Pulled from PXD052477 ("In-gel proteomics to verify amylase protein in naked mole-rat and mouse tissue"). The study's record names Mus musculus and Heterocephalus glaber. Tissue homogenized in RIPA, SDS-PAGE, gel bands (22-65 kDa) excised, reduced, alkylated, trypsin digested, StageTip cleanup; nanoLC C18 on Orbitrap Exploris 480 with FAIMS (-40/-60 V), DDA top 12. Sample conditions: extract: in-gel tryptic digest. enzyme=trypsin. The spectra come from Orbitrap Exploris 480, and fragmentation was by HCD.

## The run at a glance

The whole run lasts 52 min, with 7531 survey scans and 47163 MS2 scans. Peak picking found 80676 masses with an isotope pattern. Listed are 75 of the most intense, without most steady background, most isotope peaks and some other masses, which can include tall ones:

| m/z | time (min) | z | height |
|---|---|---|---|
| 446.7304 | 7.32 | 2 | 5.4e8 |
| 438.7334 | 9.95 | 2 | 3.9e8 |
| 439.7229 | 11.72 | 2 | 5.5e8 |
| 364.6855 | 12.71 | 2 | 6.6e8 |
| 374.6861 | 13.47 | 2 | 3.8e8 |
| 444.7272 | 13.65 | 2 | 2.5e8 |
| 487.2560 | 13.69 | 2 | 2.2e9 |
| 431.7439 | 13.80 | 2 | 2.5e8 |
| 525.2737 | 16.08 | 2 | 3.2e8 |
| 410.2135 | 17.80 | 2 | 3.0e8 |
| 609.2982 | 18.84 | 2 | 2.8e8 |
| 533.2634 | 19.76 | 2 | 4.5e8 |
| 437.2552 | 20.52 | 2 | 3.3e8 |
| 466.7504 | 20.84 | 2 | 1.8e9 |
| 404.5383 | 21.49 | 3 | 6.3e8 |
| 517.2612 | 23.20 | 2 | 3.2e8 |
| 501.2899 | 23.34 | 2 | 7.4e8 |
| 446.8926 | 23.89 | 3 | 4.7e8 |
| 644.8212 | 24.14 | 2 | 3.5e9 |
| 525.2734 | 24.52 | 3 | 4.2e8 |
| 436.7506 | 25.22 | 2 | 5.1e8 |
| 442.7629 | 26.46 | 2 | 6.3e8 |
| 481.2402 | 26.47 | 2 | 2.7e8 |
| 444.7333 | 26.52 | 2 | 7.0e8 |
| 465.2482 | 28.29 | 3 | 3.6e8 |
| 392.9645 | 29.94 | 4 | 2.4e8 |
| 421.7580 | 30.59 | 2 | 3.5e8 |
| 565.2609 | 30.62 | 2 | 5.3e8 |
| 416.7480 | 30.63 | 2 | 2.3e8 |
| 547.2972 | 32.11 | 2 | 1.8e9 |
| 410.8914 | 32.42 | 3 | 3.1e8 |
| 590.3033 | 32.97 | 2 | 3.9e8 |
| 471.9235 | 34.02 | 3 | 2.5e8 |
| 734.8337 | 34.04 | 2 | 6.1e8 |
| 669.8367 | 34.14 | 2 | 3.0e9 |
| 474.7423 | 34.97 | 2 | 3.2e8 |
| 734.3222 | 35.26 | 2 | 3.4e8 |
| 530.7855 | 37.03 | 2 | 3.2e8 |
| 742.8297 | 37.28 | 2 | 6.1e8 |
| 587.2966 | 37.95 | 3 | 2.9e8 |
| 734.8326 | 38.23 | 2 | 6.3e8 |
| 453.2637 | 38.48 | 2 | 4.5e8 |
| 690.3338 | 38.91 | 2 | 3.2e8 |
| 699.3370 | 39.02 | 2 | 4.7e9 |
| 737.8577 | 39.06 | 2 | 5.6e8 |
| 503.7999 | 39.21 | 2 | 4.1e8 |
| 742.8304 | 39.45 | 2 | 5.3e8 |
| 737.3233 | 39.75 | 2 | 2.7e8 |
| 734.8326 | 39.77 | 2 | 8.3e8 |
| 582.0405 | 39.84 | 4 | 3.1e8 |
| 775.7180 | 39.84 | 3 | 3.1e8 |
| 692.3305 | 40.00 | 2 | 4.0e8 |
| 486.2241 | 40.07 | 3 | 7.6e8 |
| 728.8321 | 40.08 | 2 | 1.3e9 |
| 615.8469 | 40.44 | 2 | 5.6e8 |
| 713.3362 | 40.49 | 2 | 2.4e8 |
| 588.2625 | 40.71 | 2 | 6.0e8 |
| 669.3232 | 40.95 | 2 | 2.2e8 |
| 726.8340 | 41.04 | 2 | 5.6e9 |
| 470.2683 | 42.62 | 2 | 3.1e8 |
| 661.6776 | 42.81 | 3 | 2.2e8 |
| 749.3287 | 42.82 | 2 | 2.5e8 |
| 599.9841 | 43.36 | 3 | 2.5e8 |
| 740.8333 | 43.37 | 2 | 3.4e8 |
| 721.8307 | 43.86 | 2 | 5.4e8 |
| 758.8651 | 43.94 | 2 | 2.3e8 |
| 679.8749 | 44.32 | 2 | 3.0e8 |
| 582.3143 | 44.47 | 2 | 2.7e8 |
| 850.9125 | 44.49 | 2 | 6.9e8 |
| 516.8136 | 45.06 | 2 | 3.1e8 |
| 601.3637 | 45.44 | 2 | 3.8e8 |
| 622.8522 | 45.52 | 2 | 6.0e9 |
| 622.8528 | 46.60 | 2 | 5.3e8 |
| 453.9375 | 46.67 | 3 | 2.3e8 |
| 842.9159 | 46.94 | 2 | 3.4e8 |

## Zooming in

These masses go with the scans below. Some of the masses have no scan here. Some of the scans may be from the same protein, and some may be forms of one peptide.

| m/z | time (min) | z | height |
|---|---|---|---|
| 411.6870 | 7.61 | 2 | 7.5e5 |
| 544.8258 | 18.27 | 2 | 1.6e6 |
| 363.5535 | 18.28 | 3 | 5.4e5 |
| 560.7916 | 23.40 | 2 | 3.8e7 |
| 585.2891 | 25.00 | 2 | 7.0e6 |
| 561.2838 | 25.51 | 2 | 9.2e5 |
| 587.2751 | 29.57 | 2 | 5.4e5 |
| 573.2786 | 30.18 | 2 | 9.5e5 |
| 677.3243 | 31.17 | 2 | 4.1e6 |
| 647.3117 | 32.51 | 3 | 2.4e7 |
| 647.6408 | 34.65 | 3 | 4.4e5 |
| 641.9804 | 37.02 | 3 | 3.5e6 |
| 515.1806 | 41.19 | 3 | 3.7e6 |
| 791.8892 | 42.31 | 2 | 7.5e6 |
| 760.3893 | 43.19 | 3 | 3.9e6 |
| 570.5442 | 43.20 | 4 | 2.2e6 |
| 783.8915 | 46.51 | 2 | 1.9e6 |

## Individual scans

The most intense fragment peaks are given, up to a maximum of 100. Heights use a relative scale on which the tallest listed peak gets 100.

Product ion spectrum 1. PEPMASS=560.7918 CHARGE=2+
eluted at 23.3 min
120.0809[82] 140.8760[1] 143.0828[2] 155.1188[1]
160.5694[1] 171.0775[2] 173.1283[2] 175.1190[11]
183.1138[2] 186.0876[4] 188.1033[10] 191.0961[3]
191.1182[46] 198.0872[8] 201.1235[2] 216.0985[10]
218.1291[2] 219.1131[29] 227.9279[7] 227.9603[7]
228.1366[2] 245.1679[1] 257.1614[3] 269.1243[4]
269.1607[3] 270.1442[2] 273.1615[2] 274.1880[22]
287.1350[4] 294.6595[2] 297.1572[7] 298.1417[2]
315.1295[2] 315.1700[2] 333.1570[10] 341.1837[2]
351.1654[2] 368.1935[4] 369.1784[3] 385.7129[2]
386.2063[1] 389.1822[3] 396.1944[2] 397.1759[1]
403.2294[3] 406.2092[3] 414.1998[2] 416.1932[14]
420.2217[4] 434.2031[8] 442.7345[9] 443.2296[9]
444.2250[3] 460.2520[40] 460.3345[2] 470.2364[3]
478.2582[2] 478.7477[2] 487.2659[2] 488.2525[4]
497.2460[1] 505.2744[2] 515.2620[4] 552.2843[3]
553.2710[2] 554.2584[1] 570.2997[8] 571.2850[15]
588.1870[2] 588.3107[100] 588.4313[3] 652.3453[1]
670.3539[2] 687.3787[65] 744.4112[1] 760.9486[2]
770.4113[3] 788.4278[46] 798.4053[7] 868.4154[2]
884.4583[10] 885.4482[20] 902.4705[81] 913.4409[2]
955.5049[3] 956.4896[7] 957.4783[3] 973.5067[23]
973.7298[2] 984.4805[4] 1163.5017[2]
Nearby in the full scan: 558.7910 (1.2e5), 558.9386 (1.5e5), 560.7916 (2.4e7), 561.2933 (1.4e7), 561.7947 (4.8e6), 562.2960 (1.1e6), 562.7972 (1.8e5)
Explained peaks:
175.1190 → y1
274.1880 → y2
403.2294 → y3
460.2520 → y4
588.3107 → y5
294.6595 → y5 2+
687.3787 → y6
788.4278 → y7
902.4705 → y8
973.5067 → y9
219.1131 → b2
333.1570 → b3
434.2031 → b4
257.1614 → y2-NH3
386.2063 → y3-NH3
443.2296 → y4-NH3
570.2997 → y5-H2O
571.2850 → y5-NH3
670.3539 → y6-NH3
770.4113 → y7-H2O
385.7129 → y7-H2O 2+
884.4583 → y8-H2O
885.4482 → y8-NH3
442.7345 → y8-H2O 2+
955.5049 → y9-H2O
956.4896 → y9-NH3
478.7477 → y9-NH3 2+
416.1932 → b4-H2O
515.2620 → b5-H2O
191.1182 → a2
406.2092 → a4
173.1283 → int TV-CO
183.1138 → int TV-H2O
186.0876 → int AN
188.1033 → int NT-CO
198.0872 → int NT-H2O
201.1235 → int TV
216.0985 → int NT
228.1366 → int VQ
269.1243 → int ANT-H2O
287.1350 → int ANT
315.1295 → int QGE
414.1998 → int VQGE
120.0809 → immonium F
Sequence: FANTVQGEVR (0.99)

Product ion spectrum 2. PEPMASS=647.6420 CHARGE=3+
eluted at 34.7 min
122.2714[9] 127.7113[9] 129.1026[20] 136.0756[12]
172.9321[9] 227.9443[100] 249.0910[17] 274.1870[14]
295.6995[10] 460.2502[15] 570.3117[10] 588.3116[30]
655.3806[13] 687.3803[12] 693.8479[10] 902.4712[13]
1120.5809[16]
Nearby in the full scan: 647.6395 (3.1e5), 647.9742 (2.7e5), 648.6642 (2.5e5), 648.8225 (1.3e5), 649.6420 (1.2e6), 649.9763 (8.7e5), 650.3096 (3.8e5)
Compared with scan 1, the neutral mass is about 820.34 Da heavier. The peaks in common include that scan's y2, y4, y5, y6 and y8.
Explained peaks:
274.1870 → y2
460.2502 → y4
588.3116 → y5
687.3803 → y6
902.4712 → y8
1120.5809 → y10
249.0910 → b2
Sequence: TM(+15.99)EN(+0.98)AEKFANTVQGEVR (0.75) / TM(+15.99)ENAEKFANTVQGEVR at M+1 (0.15)
The 1 Da shift has two readings: isotope or deamidation.

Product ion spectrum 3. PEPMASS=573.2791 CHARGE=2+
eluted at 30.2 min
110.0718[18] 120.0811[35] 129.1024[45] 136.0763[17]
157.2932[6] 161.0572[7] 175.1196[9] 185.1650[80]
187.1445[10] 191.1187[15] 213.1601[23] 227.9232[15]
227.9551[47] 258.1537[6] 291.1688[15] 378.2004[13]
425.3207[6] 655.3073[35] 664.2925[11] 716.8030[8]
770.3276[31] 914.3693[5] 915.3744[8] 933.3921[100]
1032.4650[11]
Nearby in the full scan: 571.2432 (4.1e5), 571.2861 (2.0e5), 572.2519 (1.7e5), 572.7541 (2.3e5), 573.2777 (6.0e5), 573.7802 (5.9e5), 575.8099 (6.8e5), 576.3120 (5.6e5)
Explained peaks:
291.1688 → y3
378.2004 → y4
655.3073 → y6
770.3276 → y7
933.3921 → y8
1032.4650 → y9
213.1601 → b2
129.1024 → y1-H2O
915.3744 → y8-H2O
185.1650 → a2
136.0763 → immonium Y
Sequence: LVYDSW(+3.99)SSGK (0.90)

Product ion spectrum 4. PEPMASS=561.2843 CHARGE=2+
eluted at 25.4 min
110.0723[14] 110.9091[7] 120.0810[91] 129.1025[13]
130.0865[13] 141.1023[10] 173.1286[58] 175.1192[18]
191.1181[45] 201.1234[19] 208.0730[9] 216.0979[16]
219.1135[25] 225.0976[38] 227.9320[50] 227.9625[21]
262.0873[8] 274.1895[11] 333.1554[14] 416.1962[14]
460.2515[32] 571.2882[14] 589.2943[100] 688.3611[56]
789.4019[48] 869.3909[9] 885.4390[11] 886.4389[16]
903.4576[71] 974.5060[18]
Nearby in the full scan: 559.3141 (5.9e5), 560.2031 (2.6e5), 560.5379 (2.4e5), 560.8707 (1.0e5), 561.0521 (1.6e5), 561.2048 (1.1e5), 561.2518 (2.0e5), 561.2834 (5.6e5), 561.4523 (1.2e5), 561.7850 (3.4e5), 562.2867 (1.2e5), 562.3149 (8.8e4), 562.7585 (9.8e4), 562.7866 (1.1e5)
Compared with scan 1, this peptide measures about 0.99 Da heavier. Shared peaks include that scan's b2, b3, y1, y2 and y4. Moved by the same mass: scan 1's y5 to 589.2943, y6 to 688.3611, y7 to 789.4019, y8 to 903.4576, y9 to 974.5060.
Explained peaks:
175.1192 → y1
274.1895 → y2
460.2515 → y4
589.2943 → y5
688.3611 → y6
789.4019 → y7
903.4576 → y8
974.5060 → y9
219.1135 → b2
333.1554 → b3
571.2882 → y5-H2O
885.4390 → y8-H2O
886.4389 → y8-NH3
416.1962 → b4-H2O
191.1181 → a2
173.1286 → int TV-CO
201.1234 → int TV
216.0979 → int NT
120.0810 → immonium F
Sequence: FANTVQ(+0.98)GEVR (0.99)

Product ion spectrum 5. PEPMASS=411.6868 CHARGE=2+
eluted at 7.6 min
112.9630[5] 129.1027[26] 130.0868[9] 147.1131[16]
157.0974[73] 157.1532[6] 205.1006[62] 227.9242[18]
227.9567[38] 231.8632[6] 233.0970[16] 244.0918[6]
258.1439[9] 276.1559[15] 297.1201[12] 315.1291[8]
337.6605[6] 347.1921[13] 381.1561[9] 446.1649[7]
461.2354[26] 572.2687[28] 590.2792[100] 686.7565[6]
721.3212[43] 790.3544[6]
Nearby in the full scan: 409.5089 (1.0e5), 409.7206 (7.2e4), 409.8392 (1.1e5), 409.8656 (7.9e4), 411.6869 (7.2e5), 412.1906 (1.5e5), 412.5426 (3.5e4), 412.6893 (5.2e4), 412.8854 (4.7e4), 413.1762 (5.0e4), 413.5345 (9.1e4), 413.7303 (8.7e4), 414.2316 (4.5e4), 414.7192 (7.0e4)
Explained peaks:
147.1131 → y1
276.1559 → y2
347.1921 → y3
461.2354 → y4
590.2792 → y5
721.3212 → y6
233.0970 → b2
129.1027 → y1-H2O
130.0868 → y1-NH3
258.1439 → y2-H2O
572.2687 → y5-H2O
205.1006 → a2
244.0918 → int EN
297.1201 → int ENA-H2O
315.1291 → int ENA
Sequence: TMENAEK (0.99)

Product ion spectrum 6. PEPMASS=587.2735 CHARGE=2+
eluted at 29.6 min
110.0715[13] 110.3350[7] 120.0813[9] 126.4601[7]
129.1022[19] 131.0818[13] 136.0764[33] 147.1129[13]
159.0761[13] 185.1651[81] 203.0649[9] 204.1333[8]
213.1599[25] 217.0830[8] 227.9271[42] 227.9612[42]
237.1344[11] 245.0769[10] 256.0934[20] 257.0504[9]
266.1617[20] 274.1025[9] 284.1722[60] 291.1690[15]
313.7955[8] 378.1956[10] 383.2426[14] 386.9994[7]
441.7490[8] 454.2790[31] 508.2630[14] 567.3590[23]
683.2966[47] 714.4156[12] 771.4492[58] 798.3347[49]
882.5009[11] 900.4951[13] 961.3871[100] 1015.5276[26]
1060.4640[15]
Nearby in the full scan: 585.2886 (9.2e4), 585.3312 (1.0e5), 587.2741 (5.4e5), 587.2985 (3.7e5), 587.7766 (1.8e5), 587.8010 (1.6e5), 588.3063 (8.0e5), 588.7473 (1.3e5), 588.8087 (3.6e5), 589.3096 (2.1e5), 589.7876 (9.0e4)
Against scan 3, the neutral mass is about 27.99 Da heavier. Shared peaks include scan 3's b2, y3 and y4. Moved by the same mass: that scan's y6 to 683.2966, y7 to 798.3347, y8 to 961.3871, y9 to 1060.4640.
Explained peaks:
147.1129 → y1
204.1333 → y2
291.1690 → y3
378.1956 → y4
683.2966 → y6
798.3347 → y7
961.3871 → y8
1060.4640 → y9
213.1599 → b2
129.1022 → y1-H2O
185.1651 → a2
203.0649 → int DS
136.0764 → immonium Y
Sequence: LVYDSW(+31.99)SSGK (0.85)

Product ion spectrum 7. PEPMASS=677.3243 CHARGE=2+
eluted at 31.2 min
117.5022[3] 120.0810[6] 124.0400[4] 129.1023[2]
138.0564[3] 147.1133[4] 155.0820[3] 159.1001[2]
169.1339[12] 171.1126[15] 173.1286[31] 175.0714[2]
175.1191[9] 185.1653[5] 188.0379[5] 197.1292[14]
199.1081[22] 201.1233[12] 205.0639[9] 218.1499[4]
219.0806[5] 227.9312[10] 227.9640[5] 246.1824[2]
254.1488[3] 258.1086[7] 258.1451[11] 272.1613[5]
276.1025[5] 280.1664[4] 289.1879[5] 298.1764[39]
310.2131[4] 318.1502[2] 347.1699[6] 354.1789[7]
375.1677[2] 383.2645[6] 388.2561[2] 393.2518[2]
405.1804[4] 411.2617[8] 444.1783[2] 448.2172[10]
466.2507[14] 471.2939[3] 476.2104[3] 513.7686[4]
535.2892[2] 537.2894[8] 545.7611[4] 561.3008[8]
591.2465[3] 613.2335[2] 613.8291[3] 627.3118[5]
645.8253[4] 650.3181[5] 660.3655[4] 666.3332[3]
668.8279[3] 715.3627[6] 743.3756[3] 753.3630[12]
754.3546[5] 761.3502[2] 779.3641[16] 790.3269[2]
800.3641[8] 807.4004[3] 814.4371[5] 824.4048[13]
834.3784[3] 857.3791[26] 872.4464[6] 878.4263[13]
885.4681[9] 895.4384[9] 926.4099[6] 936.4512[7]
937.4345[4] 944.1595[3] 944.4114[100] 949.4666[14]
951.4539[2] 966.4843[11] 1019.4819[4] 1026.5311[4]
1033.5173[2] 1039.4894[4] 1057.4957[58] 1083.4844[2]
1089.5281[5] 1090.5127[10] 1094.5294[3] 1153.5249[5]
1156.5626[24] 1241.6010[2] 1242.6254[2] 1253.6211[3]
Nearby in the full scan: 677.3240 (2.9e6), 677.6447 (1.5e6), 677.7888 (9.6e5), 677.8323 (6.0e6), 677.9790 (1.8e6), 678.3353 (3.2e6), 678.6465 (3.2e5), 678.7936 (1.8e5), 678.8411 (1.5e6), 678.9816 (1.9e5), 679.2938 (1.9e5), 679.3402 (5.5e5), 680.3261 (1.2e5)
Explained peaks:
147.1133 → y1
218.1499 → y2
289.1879 → y3
388.2561 → y4
535.2892 → y5
650.3181 → y6
779.3641 → y7
878.4263 → y8
949.4666 → y9
1153.5249 → y11
201.1233 → b2
258.1451 → b3
405.1804 → b4
129.1023 → y1-H2O
272.1613 → y3-NH3
471.2939 → y5-CH4SO
715.3627 → y7-CH4SO
761.3502 → y7-H2O
885.4681 → y9-CH4SO
1089.5281 → y11-CH4SO
173.1286 → a2
Sequence: SLGM(+15.99)AVEDM(+15.99)VAAK (0.99)

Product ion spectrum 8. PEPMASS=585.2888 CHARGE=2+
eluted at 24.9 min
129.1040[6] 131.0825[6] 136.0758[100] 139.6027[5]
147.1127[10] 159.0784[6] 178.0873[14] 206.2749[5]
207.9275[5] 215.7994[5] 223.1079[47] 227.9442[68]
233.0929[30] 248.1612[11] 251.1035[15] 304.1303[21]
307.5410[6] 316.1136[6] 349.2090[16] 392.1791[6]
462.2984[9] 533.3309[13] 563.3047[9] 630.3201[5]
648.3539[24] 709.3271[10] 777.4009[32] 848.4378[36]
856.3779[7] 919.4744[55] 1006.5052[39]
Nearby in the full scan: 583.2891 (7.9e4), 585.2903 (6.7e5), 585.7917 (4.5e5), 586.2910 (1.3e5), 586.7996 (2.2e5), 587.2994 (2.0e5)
Explained peaks:
147.1127 → y1
248.1612 → y2
349.2090 → y3
462.2984 → y4
533.3309 → y5
648.3539 → y6
777.4009 → y7
848.4378 → y8
919.4744 → y9
1006.5052 → y10
251.1035 → b2
129.1040 → y1-H2O
233.0929 → b2-H2O
304.1303 → b3-H2O
223.1079 → a2
131.0825 → int SA-CO
159.0784 → int SA
316.1136 → int AED
136.0758 → immonium Y
Sequence: YSAAEDALTTK (0.99)

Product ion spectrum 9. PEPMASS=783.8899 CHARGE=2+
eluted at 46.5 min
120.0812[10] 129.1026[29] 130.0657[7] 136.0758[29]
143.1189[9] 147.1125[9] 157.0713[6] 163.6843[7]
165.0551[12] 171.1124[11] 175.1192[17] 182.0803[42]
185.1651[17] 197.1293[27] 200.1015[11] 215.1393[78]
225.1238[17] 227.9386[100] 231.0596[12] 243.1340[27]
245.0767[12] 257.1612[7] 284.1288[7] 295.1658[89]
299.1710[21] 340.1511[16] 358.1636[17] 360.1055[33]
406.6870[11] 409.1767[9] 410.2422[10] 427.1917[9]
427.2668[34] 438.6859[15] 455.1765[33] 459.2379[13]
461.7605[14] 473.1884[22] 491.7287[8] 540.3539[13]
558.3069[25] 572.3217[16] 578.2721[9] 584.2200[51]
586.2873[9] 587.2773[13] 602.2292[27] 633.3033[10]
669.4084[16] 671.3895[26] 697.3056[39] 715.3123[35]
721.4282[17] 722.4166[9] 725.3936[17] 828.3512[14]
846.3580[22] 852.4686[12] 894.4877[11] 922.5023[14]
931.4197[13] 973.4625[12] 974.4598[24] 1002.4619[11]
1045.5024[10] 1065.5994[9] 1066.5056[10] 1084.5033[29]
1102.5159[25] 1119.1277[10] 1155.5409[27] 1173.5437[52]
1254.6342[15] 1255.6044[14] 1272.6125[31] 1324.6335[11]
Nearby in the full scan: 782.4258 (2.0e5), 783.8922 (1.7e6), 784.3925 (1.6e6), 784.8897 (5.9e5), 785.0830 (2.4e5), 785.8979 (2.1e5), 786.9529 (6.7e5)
Explained peaks:
182.0803 → y1
295.1658 → y2
721.4282 → y6
852.4686 → y7
1324.6335 → y11
243.1340 → b2
358.1636 → b3
473.1884 → b4
602.2292 → b5
715.3123 → b6
846.3580 → b7
974.4598 → b8
1102.5159 → b9
1173.5437 → b10
587.2773 → b10 2+
1272.6125 → b11
225.1238 → b2-H2O
340.1511 → b3-H2O
455.1765 → b4-H2O
584.2200 → b5-H2O
697.3056 → b6-H2O
828.3512 → b7-H2O
1084.5033 → b9-H2O
1155.5409 → b10-H2O
578.2721 → b10-H2O 2+
1255.6044 → b11-NH3
215.1393 → a2
143.1189 → int AV-CO
171.1124 → int AV
200.1015 → int QA
231.0596 → int DD
245.0767 → int DE
257.1612 → int KQ
299.1710 → int QAV
360.1055 → int DDE
427.2668 → int KQAV
459.2379 → int MKQA
136.0758 → immonium Y
Sequence: ELDDELMKQAVLY (0.99)

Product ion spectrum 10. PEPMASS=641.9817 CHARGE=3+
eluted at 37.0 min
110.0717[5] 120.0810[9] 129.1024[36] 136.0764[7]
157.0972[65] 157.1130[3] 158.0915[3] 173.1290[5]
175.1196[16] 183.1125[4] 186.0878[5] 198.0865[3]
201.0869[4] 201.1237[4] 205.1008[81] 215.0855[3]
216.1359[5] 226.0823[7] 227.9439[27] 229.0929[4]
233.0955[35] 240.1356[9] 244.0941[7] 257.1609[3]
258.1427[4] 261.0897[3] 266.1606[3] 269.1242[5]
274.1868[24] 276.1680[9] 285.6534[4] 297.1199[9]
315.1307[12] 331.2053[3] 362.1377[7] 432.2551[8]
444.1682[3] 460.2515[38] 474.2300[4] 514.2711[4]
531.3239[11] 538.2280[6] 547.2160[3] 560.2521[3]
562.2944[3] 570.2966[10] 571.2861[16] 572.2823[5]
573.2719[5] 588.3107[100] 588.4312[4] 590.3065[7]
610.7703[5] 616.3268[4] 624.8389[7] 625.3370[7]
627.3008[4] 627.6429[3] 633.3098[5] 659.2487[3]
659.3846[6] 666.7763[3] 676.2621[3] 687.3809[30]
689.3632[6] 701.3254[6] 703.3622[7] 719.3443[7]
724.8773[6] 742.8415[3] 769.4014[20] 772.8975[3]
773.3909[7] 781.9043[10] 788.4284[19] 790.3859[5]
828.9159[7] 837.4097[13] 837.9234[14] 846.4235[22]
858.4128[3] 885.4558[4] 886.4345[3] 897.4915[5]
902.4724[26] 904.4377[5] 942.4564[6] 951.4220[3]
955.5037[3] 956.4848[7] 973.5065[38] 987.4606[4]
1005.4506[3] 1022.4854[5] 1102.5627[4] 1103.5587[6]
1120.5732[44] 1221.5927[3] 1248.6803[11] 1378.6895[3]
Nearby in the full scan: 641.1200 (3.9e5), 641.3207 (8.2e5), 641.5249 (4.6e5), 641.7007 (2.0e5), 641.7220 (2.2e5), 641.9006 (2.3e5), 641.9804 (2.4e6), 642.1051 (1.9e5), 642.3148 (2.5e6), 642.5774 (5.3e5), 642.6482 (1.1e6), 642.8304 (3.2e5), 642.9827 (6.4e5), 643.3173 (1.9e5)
Against scan 1, this peptide measures about 803.35 Da heavier. The peaks in common include scan 1's y1, y2, y4, y5, y6, y7, y8 and y9.
Explained peaks:
175.1196 → y1
274.1868 → y2
460.2515 → y4
588.3107 → y5
687.3809 → y6
788.4284 → y7
902.4724 → y8
973.5065 → y9
1120.5732 → y10
1248.6803 → y11
624.8389 → y11 2+
689.3632 → y12 2+
724.8773 → y13 2+
781.9043 → y14 2+
846.4235 → y15 2+
233.0955 → b2
362.1377 → b3
547.2160 → b5
676.2621 → b6
951.4220 → b8
158.0915 → y1-NH3
257.1609 → y2-NH3
570.2966 → y5-H2O
571.2861 → y5-NH3
285.6534 → y5-H2O 2+
885.4558 → y8-NH3
955.5037 → y9-H2O
956.4848 → y9-NH3
1102.5627 → y10-H2O
1103.5587 → y10-NH3
616.3268 → y11-NH3 2+
772.8975 → y14-H2O 2+
773.3909 → y14-NH3 2+
837.4097 → y15-H2O 2+
215.0855 → b2-H2O
610.7703 → b11-NH3 2+
205.1008 → a2
173.1290 → int TV-CO
183.1125 → int TV-H2O
186.0878 → int NA
201.0869 → int AE
201.1237 → int TV
226.0823 → int EN-H2O
240.1356 → int EK-H2O
244.0941 → int EN
258.1427 → int EK
261.0897 → int ME
297.1199 → int ENA-H2O
315.1307 → int ENA
120.0810 → immonium F
625.3370 → y11 2+ iso1
Sequence: TMENAEKFANTVQGEVR (0.99)

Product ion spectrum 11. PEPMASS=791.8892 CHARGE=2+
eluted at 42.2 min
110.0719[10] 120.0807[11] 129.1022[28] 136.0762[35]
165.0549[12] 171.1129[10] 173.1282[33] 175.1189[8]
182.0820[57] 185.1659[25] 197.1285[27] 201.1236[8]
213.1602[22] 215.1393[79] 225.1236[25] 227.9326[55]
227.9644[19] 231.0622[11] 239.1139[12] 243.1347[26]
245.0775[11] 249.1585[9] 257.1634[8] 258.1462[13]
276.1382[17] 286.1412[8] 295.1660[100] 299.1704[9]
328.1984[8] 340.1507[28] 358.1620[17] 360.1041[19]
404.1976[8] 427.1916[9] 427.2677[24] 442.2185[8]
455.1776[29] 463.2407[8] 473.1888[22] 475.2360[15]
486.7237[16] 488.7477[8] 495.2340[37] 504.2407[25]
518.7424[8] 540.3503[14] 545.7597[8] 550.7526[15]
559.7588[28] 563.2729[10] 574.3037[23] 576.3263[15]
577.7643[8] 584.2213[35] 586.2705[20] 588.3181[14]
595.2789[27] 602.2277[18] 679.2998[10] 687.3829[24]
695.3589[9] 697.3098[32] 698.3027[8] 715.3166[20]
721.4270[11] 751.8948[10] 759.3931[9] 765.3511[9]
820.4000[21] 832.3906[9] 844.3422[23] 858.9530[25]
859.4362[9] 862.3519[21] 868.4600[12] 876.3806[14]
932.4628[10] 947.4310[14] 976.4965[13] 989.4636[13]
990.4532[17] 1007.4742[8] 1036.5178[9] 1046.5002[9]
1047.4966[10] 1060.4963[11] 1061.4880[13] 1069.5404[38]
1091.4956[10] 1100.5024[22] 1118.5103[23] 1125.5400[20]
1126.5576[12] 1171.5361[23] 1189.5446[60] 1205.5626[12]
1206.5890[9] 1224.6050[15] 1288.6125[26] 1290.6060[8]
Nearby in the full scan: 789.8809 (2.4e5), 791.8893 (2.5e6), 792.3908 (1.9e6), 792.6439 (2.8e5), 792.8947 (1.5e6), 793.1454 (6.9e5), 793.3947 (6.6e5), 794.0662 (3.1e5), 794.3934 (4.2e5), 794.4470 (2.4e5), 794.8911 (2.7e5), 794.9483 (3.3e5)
Relative to scan 9, this peptide measures about 16.00 Da heavier. The peaks in common include that scan's b2, b3, b4, b5, b6, y1, y2 and y6. Shifted by that mass, divided by the ion's charge: scan 9's b7 to 862.3519, b8 to 990.4532, b9 to 1118.5103, b10 to 1189.5446, b10 2+ to 595.2789.
Explained peaks:
182.0820 → y1
295.1660 → y2
721.4270 → y6
868.4600 → y7
243.1347 → b2
358.1620 → b3
473.1888 → b4
602.2277 → b5
715.3166 → b6
862.3519 → b7
990.4532 → b8
1118.5103 → b9
559.7588 → b9 2+
1189.5446 → b10
595.2789 → b10 2+
1288.6125 → b11
225.1236 → b2-H2O
340.1507 → b3-H2O
455.1776 → b4-H2O
584.2213 → b5-H2O
697.3098 → b6-H2O
844.3422 → b7-H2O
486.7237 → b8-H2O 2+
1100.5024 → b9-H2O
550.7526 → b9-H2O 2+
1125.5400 → b10-CH4SO
1171.5361 → b10-H2O
586.2705 → b10-H2O 2+
215.1393 → a2
171.1129 → int AV
185.1659 → int VL-CO
213.1602 → int VL
231.0622 → int DD
245.0775 → int DE
257.1634 → int KQ
276.1382 → int M(+15.99)K
299.1704 → int QAV
328.1984 → int KQA
360.1041 → int DDE
404.1976 → int M(+15.99)KQ
427.2677 → int KQAV
475.2360 → int M(+15.99)KQA
136.0762 → immonium Y
Sequence: ELDDELM(+15.99)KQAVLY (0.99)

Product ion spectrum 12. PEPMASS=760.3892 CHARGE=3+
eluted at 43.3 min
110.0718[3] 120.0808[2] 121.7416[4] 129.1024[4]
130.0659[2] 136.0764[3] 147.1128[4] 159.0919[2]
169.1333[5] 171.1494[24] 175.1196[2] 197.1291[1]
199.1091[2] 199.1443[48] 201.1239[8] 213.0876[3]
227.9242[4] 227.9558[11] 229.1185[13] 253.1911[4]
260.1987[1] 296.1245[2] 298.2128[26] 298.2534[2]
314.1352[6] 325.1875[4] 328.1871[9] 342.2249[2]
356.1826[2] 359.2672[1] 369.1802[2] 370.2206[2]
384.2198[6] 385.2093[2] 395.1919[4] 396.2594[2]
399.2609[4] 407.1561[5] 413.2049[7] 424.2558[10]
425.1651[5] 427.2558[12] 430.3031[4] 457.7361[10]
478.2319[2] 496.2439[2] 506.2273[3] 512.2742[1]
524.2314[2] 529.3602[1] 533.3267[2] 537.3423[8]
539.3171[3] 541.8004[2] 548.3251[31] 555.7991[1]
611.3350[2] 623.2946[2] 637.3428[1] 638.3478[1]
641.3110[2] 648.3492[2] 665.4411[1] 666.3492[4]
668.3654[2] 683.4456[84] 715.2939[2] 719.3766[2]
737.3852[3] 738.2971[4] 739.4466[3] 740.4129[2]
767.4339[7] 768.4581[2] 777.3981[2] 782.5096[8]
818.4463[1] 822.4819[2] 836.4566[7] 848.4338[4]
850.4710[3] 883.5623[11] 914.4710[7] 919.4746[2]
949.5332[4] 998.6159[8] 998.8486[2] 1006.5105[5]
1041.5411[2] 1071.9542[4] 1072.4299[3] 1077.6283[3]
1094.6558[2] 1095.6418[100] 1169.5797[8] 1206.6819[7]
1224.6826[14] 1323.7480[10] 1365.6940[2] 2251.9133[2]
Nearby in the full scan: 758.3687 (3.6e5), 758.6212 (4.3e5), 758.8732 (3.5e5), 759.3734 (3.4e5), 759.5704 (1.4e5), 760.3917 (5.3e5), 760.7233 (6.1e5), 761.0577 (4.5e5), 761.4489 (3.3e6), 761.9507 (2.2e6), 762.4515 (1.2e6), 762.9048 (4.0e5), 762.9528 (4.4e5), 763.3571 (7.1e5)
Relative to scan 8, the neutral mass is about 1109.58 Da heavier. The peaks in common include scan 8's y1, y5, y6, y7, y8, y9 and y10.
Explained peaks:
147.1128 → y1
533.3267 → y5
648.3492 → y6
777.3981 → y7
848.4338 → y8
919.4746 → y9
1006.5105 → y10
1169.5797 → y11
1365.6940 → y13
611.3350 → b5
668.3654 → b6
767.4339 → b7
384.2198 → b7 2+
914.4710 → b8
457.7361 → b8 2+
555.7991 → b10 2+
129.1024 → y1-H2O
850.4710 → b8-CH4SO
110.0718 → immonium H
120.0808 → immonium F
136.0764 → immonium Y
Sequence: HRGFLGVM(+15.99)PVYSAAEDALTTK (0.90)

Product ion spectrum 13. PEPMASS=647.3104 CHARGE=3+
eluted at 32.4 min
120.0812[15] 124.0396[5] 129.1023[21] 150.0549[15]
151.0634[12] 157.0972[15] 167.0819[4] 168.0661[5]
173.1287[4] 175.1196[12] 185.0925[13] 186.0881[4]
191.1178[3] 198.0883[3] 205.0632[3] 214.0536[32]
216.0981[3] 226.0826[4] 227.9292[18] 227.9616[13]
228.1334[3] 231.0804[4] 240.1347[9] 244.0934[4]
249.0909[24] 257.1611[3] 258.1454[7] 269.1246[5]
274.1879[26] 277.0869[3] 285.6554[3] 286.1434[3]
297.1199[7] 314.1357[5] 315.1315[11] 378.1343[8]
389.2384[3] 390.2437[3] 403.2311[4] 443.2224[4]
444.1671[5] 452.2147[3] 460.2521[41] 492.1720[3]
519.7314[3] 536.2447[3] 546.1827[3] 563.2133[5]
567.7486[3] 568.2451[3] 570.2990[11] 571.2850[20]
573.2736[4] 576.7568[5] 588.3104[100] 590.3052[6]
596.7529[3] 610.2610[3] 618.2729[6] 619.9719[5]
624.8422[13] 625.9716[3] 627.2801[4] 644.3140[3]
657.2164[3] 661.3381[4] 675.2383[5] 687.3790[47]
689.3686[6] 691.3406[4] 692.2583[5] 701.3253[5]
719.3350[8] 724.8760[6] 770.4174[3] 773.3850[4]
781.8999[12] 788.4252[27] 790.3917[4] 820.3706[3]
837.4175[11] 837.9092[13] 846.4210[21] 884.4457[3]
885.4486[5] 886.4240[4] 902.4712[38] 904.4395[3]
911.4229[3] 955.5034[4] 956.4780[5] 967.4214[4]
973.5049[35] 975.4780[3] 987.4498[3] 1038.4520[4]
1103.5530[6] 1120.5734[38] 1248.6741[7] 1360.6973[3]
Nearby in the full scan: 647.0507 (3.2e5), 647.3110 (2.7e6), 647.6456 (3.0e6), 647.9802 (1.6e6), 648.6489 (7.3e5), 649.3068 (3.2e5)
Relative to scan 10, this peptide measures about 15.99 Da heavier. Shared peaks include that scan's y9, y10, y11, y11 2+, y12 2+, y13 2+, y14 2+ and y15 2+. Moved by the same mass: that scan's b3 to 378.1343, b5 to 563.2133, b6 to 692.2583, b8 to 967.4214.
Explained peaks:
175.1196 → y1
274.1879 → y2
403.2311 → y3
460.2521 → y4
588.3104 → y5
687.3790 → y6
788.4252 → y7
902.4712 → y8
973.5049 → y9
1120.5734 → y10
1248.6741 → y11
624.8422 → y11 2+
689.3686 → y12 2+
724.8760 → y13 2+
781.8999 → y14 2+
846.4210 → y15 2+
249.0909 → b2
378.1343 → b3
492.1720 → b4
563.2133 → b5
692.2583 → b6
967.4214 → b8
1038.4520 → b9
519.7314 → b9 2+
576.7568 → b10 2+
627.2801 → b11 2+
257.1611 → y2-NH3
443.2224 → y4-NH3
570.2990 → y5-H2O
571.2850 → y5-NH3
285.6554 → y5-H2O 2+
286.1434 → y5-NH3 2+
770.4174 → y7-H2O
885.4486 → y8-NH3
955.5034 → y9-H2O
956.4780 → y9-NH3
1103.5530 → y10-NH3
1360.6973 → y12-NH3
773.3850 → y14-NH3 2+
837.4175 → y15-H2O 2+
837.9092 → y15-NH3 2+
911.4229 → y16-NH3 2+
185.0925 → b2-CH4SO
231.0804 → b2-H2O
314.1357 → b3-CH4SO
546.1827 → b5-NH3
675.2383 → b6-NH3
567.7486 → b10-H2O 2+
568.2451 → b10-NH3 2+
618.2729 → b11-H2O 2+
186.0881 → int NA
198.0883 → int NT-H2O
216.0981 → int NT
226.0826 → int EN-H2O
228.1334 → int VQ
240.1347 → int EK-H2O
244.0934 → int EN
258.1454 → int EK
277.0869 → int M(+15.99)E
297.1199 → int ENA-H2O
315.1315 → int ENA
120.0812 → immonium F
Sequence: TM(+15.99)ENAEKFANTVQGEVR (0.99)

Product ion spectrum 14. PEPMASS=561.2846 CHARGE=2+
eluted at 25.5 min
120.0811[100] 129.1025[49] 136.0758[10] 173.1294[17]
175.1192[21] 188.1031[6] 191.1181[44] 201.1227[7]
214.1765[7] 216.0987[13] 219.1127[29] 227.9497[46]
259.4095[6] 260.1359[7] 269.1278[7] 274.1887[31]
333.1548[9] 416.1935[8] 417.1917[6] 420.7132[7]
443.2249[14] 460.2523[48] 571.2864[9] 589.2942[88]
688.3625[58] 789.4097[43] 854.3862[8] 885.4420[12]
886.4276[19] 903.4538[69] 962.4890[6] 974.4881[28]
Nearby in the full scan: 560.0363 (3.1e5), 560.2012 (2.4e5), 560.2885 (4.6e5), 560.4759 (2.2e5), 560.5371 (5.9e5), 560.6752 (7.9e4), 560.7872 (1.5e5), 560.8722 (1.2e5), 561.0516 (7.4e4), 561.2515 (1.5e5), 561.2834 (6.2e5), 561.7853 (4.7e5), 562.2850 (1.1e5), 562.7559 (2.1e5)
Same precursor as scan 4 and at about the same time. Recurring here: that scan's y1, y2, y4, y5, y6, y7, y8 and y9.
Explained peaks:
175.1192 → y1
274.1887 → y2
460.2523 → y4
589.2942 → y5
688.3625 → y6
789.4097 → y7
903.4538 → y8
974.4881 → y9
219.1127 → b2
333.1548 → b3
443.2249 → y4-NH3
571.2864 → y5-H2O
885.4420 → y8-H2O
886.4276 → y8-NH3
416.1935 → b4-H2O
191.1181 → a2
173.1294 → int TV-CO
188.1031 → int NT-CO
201.1227 → int TV
216.0987 → int NT
120.0811 → immonium F
Sequence: FANTVQ(+0.98)GEVR (0.99)

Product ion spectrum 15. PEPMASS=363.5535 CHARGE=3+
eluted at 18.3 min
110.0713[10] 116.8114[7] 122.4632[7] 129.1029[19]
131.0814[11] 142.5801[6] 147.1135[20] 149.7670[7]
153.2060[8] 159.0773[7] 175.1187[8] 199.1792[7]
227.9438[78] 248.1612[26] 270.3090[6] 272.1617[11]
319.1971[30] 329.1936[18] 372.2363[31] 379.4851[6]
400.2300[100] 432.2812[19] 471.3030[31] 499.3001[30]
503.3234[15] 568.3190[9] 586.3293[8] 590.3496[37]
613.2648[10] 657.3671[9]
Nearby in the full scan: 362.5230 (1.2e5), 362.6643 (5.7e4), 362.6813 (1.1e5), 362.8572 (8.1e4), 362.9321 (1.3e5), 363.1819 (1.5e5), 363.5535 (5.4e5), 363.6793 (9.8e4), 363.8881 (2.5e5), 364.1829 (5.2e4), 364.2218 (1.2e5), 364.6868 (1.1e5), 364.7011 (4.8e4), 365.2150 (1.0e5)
Explained peaks:
147.1135 → y1
248.1612 → y2
319.1971 → y3
432.2812 → y4
503.3234 → y5
590.3496 → y6
329.1936 → b3
400.2300 → b4
499.3001 → b5
586.3293 → b6
657.3671 → b7
129.1029 → y1-H2O
568.3190 → b6-H2O
372.2363 → a4
471.3030 → a5
131.0814 → int SA-CO
159.0773 → int SA
272.1617 → int SAI
Sequence: RTAAVSAIATK (0.99)

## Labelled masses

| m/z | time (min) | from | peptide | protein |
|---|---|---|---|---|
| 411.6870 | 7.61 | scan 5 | TMENAEK | Crym |
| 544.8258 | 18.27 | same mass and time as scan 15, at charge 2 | RTAAVSAIATK | Crym |
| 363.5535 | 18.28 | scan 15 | RTAAVSAIATK | Crym |
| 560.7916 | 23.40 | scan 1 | FANTVQGEVR | Crym |
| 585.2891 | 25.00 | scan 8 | YSAAEDALTTK | Crym |
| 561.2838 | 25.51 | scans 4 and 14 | FANTVQ(+0.98)GEVR | Crym |
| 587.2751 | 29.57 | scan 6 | LVYDSW(+31.99)SSGK | Crym |
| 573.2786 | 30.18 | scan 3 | LVYDSW(+3.99)SSGK | Crym |
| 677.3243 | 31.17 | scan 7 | SLGM(+15.99)AVEDM(+15.99)VAAK | Crym |
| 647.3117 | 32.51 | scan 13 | TM(+15.99)ENAEKFANTVQGEVR | Crym |
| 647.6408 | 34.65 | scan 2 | TM(+15.99)EN(+0.98)AEKFANTVQGEVR (uncertain) | Crym |
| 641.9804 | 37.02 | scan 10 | TMENAEKFANTVQGEVR | Crym |
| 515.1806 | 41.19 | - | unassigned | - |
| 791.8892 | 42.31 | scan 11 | ELDDELM(+15.99)KQAVLY | Crym |
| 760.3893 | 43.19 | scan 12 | HRGFLGVM(+15.99)PVYSAAEDALTTK | Crym |
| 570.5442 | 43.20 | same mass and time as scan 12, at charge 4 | HRGFLGVM(+15.99)PVYSAAEDALTTK | Crym |
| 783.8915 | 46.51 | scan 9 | ELDDELMKQAVLY | Crym |

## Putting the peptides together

- Scans 1, 2, 3, 4, 5, 6, 7, 8, 9, 10, 11, 12, 13, 14 and 15: 9 peptides of Ketimine reductase mu-crystallin (Crym, G5BV92, Heterocephalus glaber). These scans cover residues 55-75, 119-129, 170-186, 235-247 and 292-314 of its 314 residues.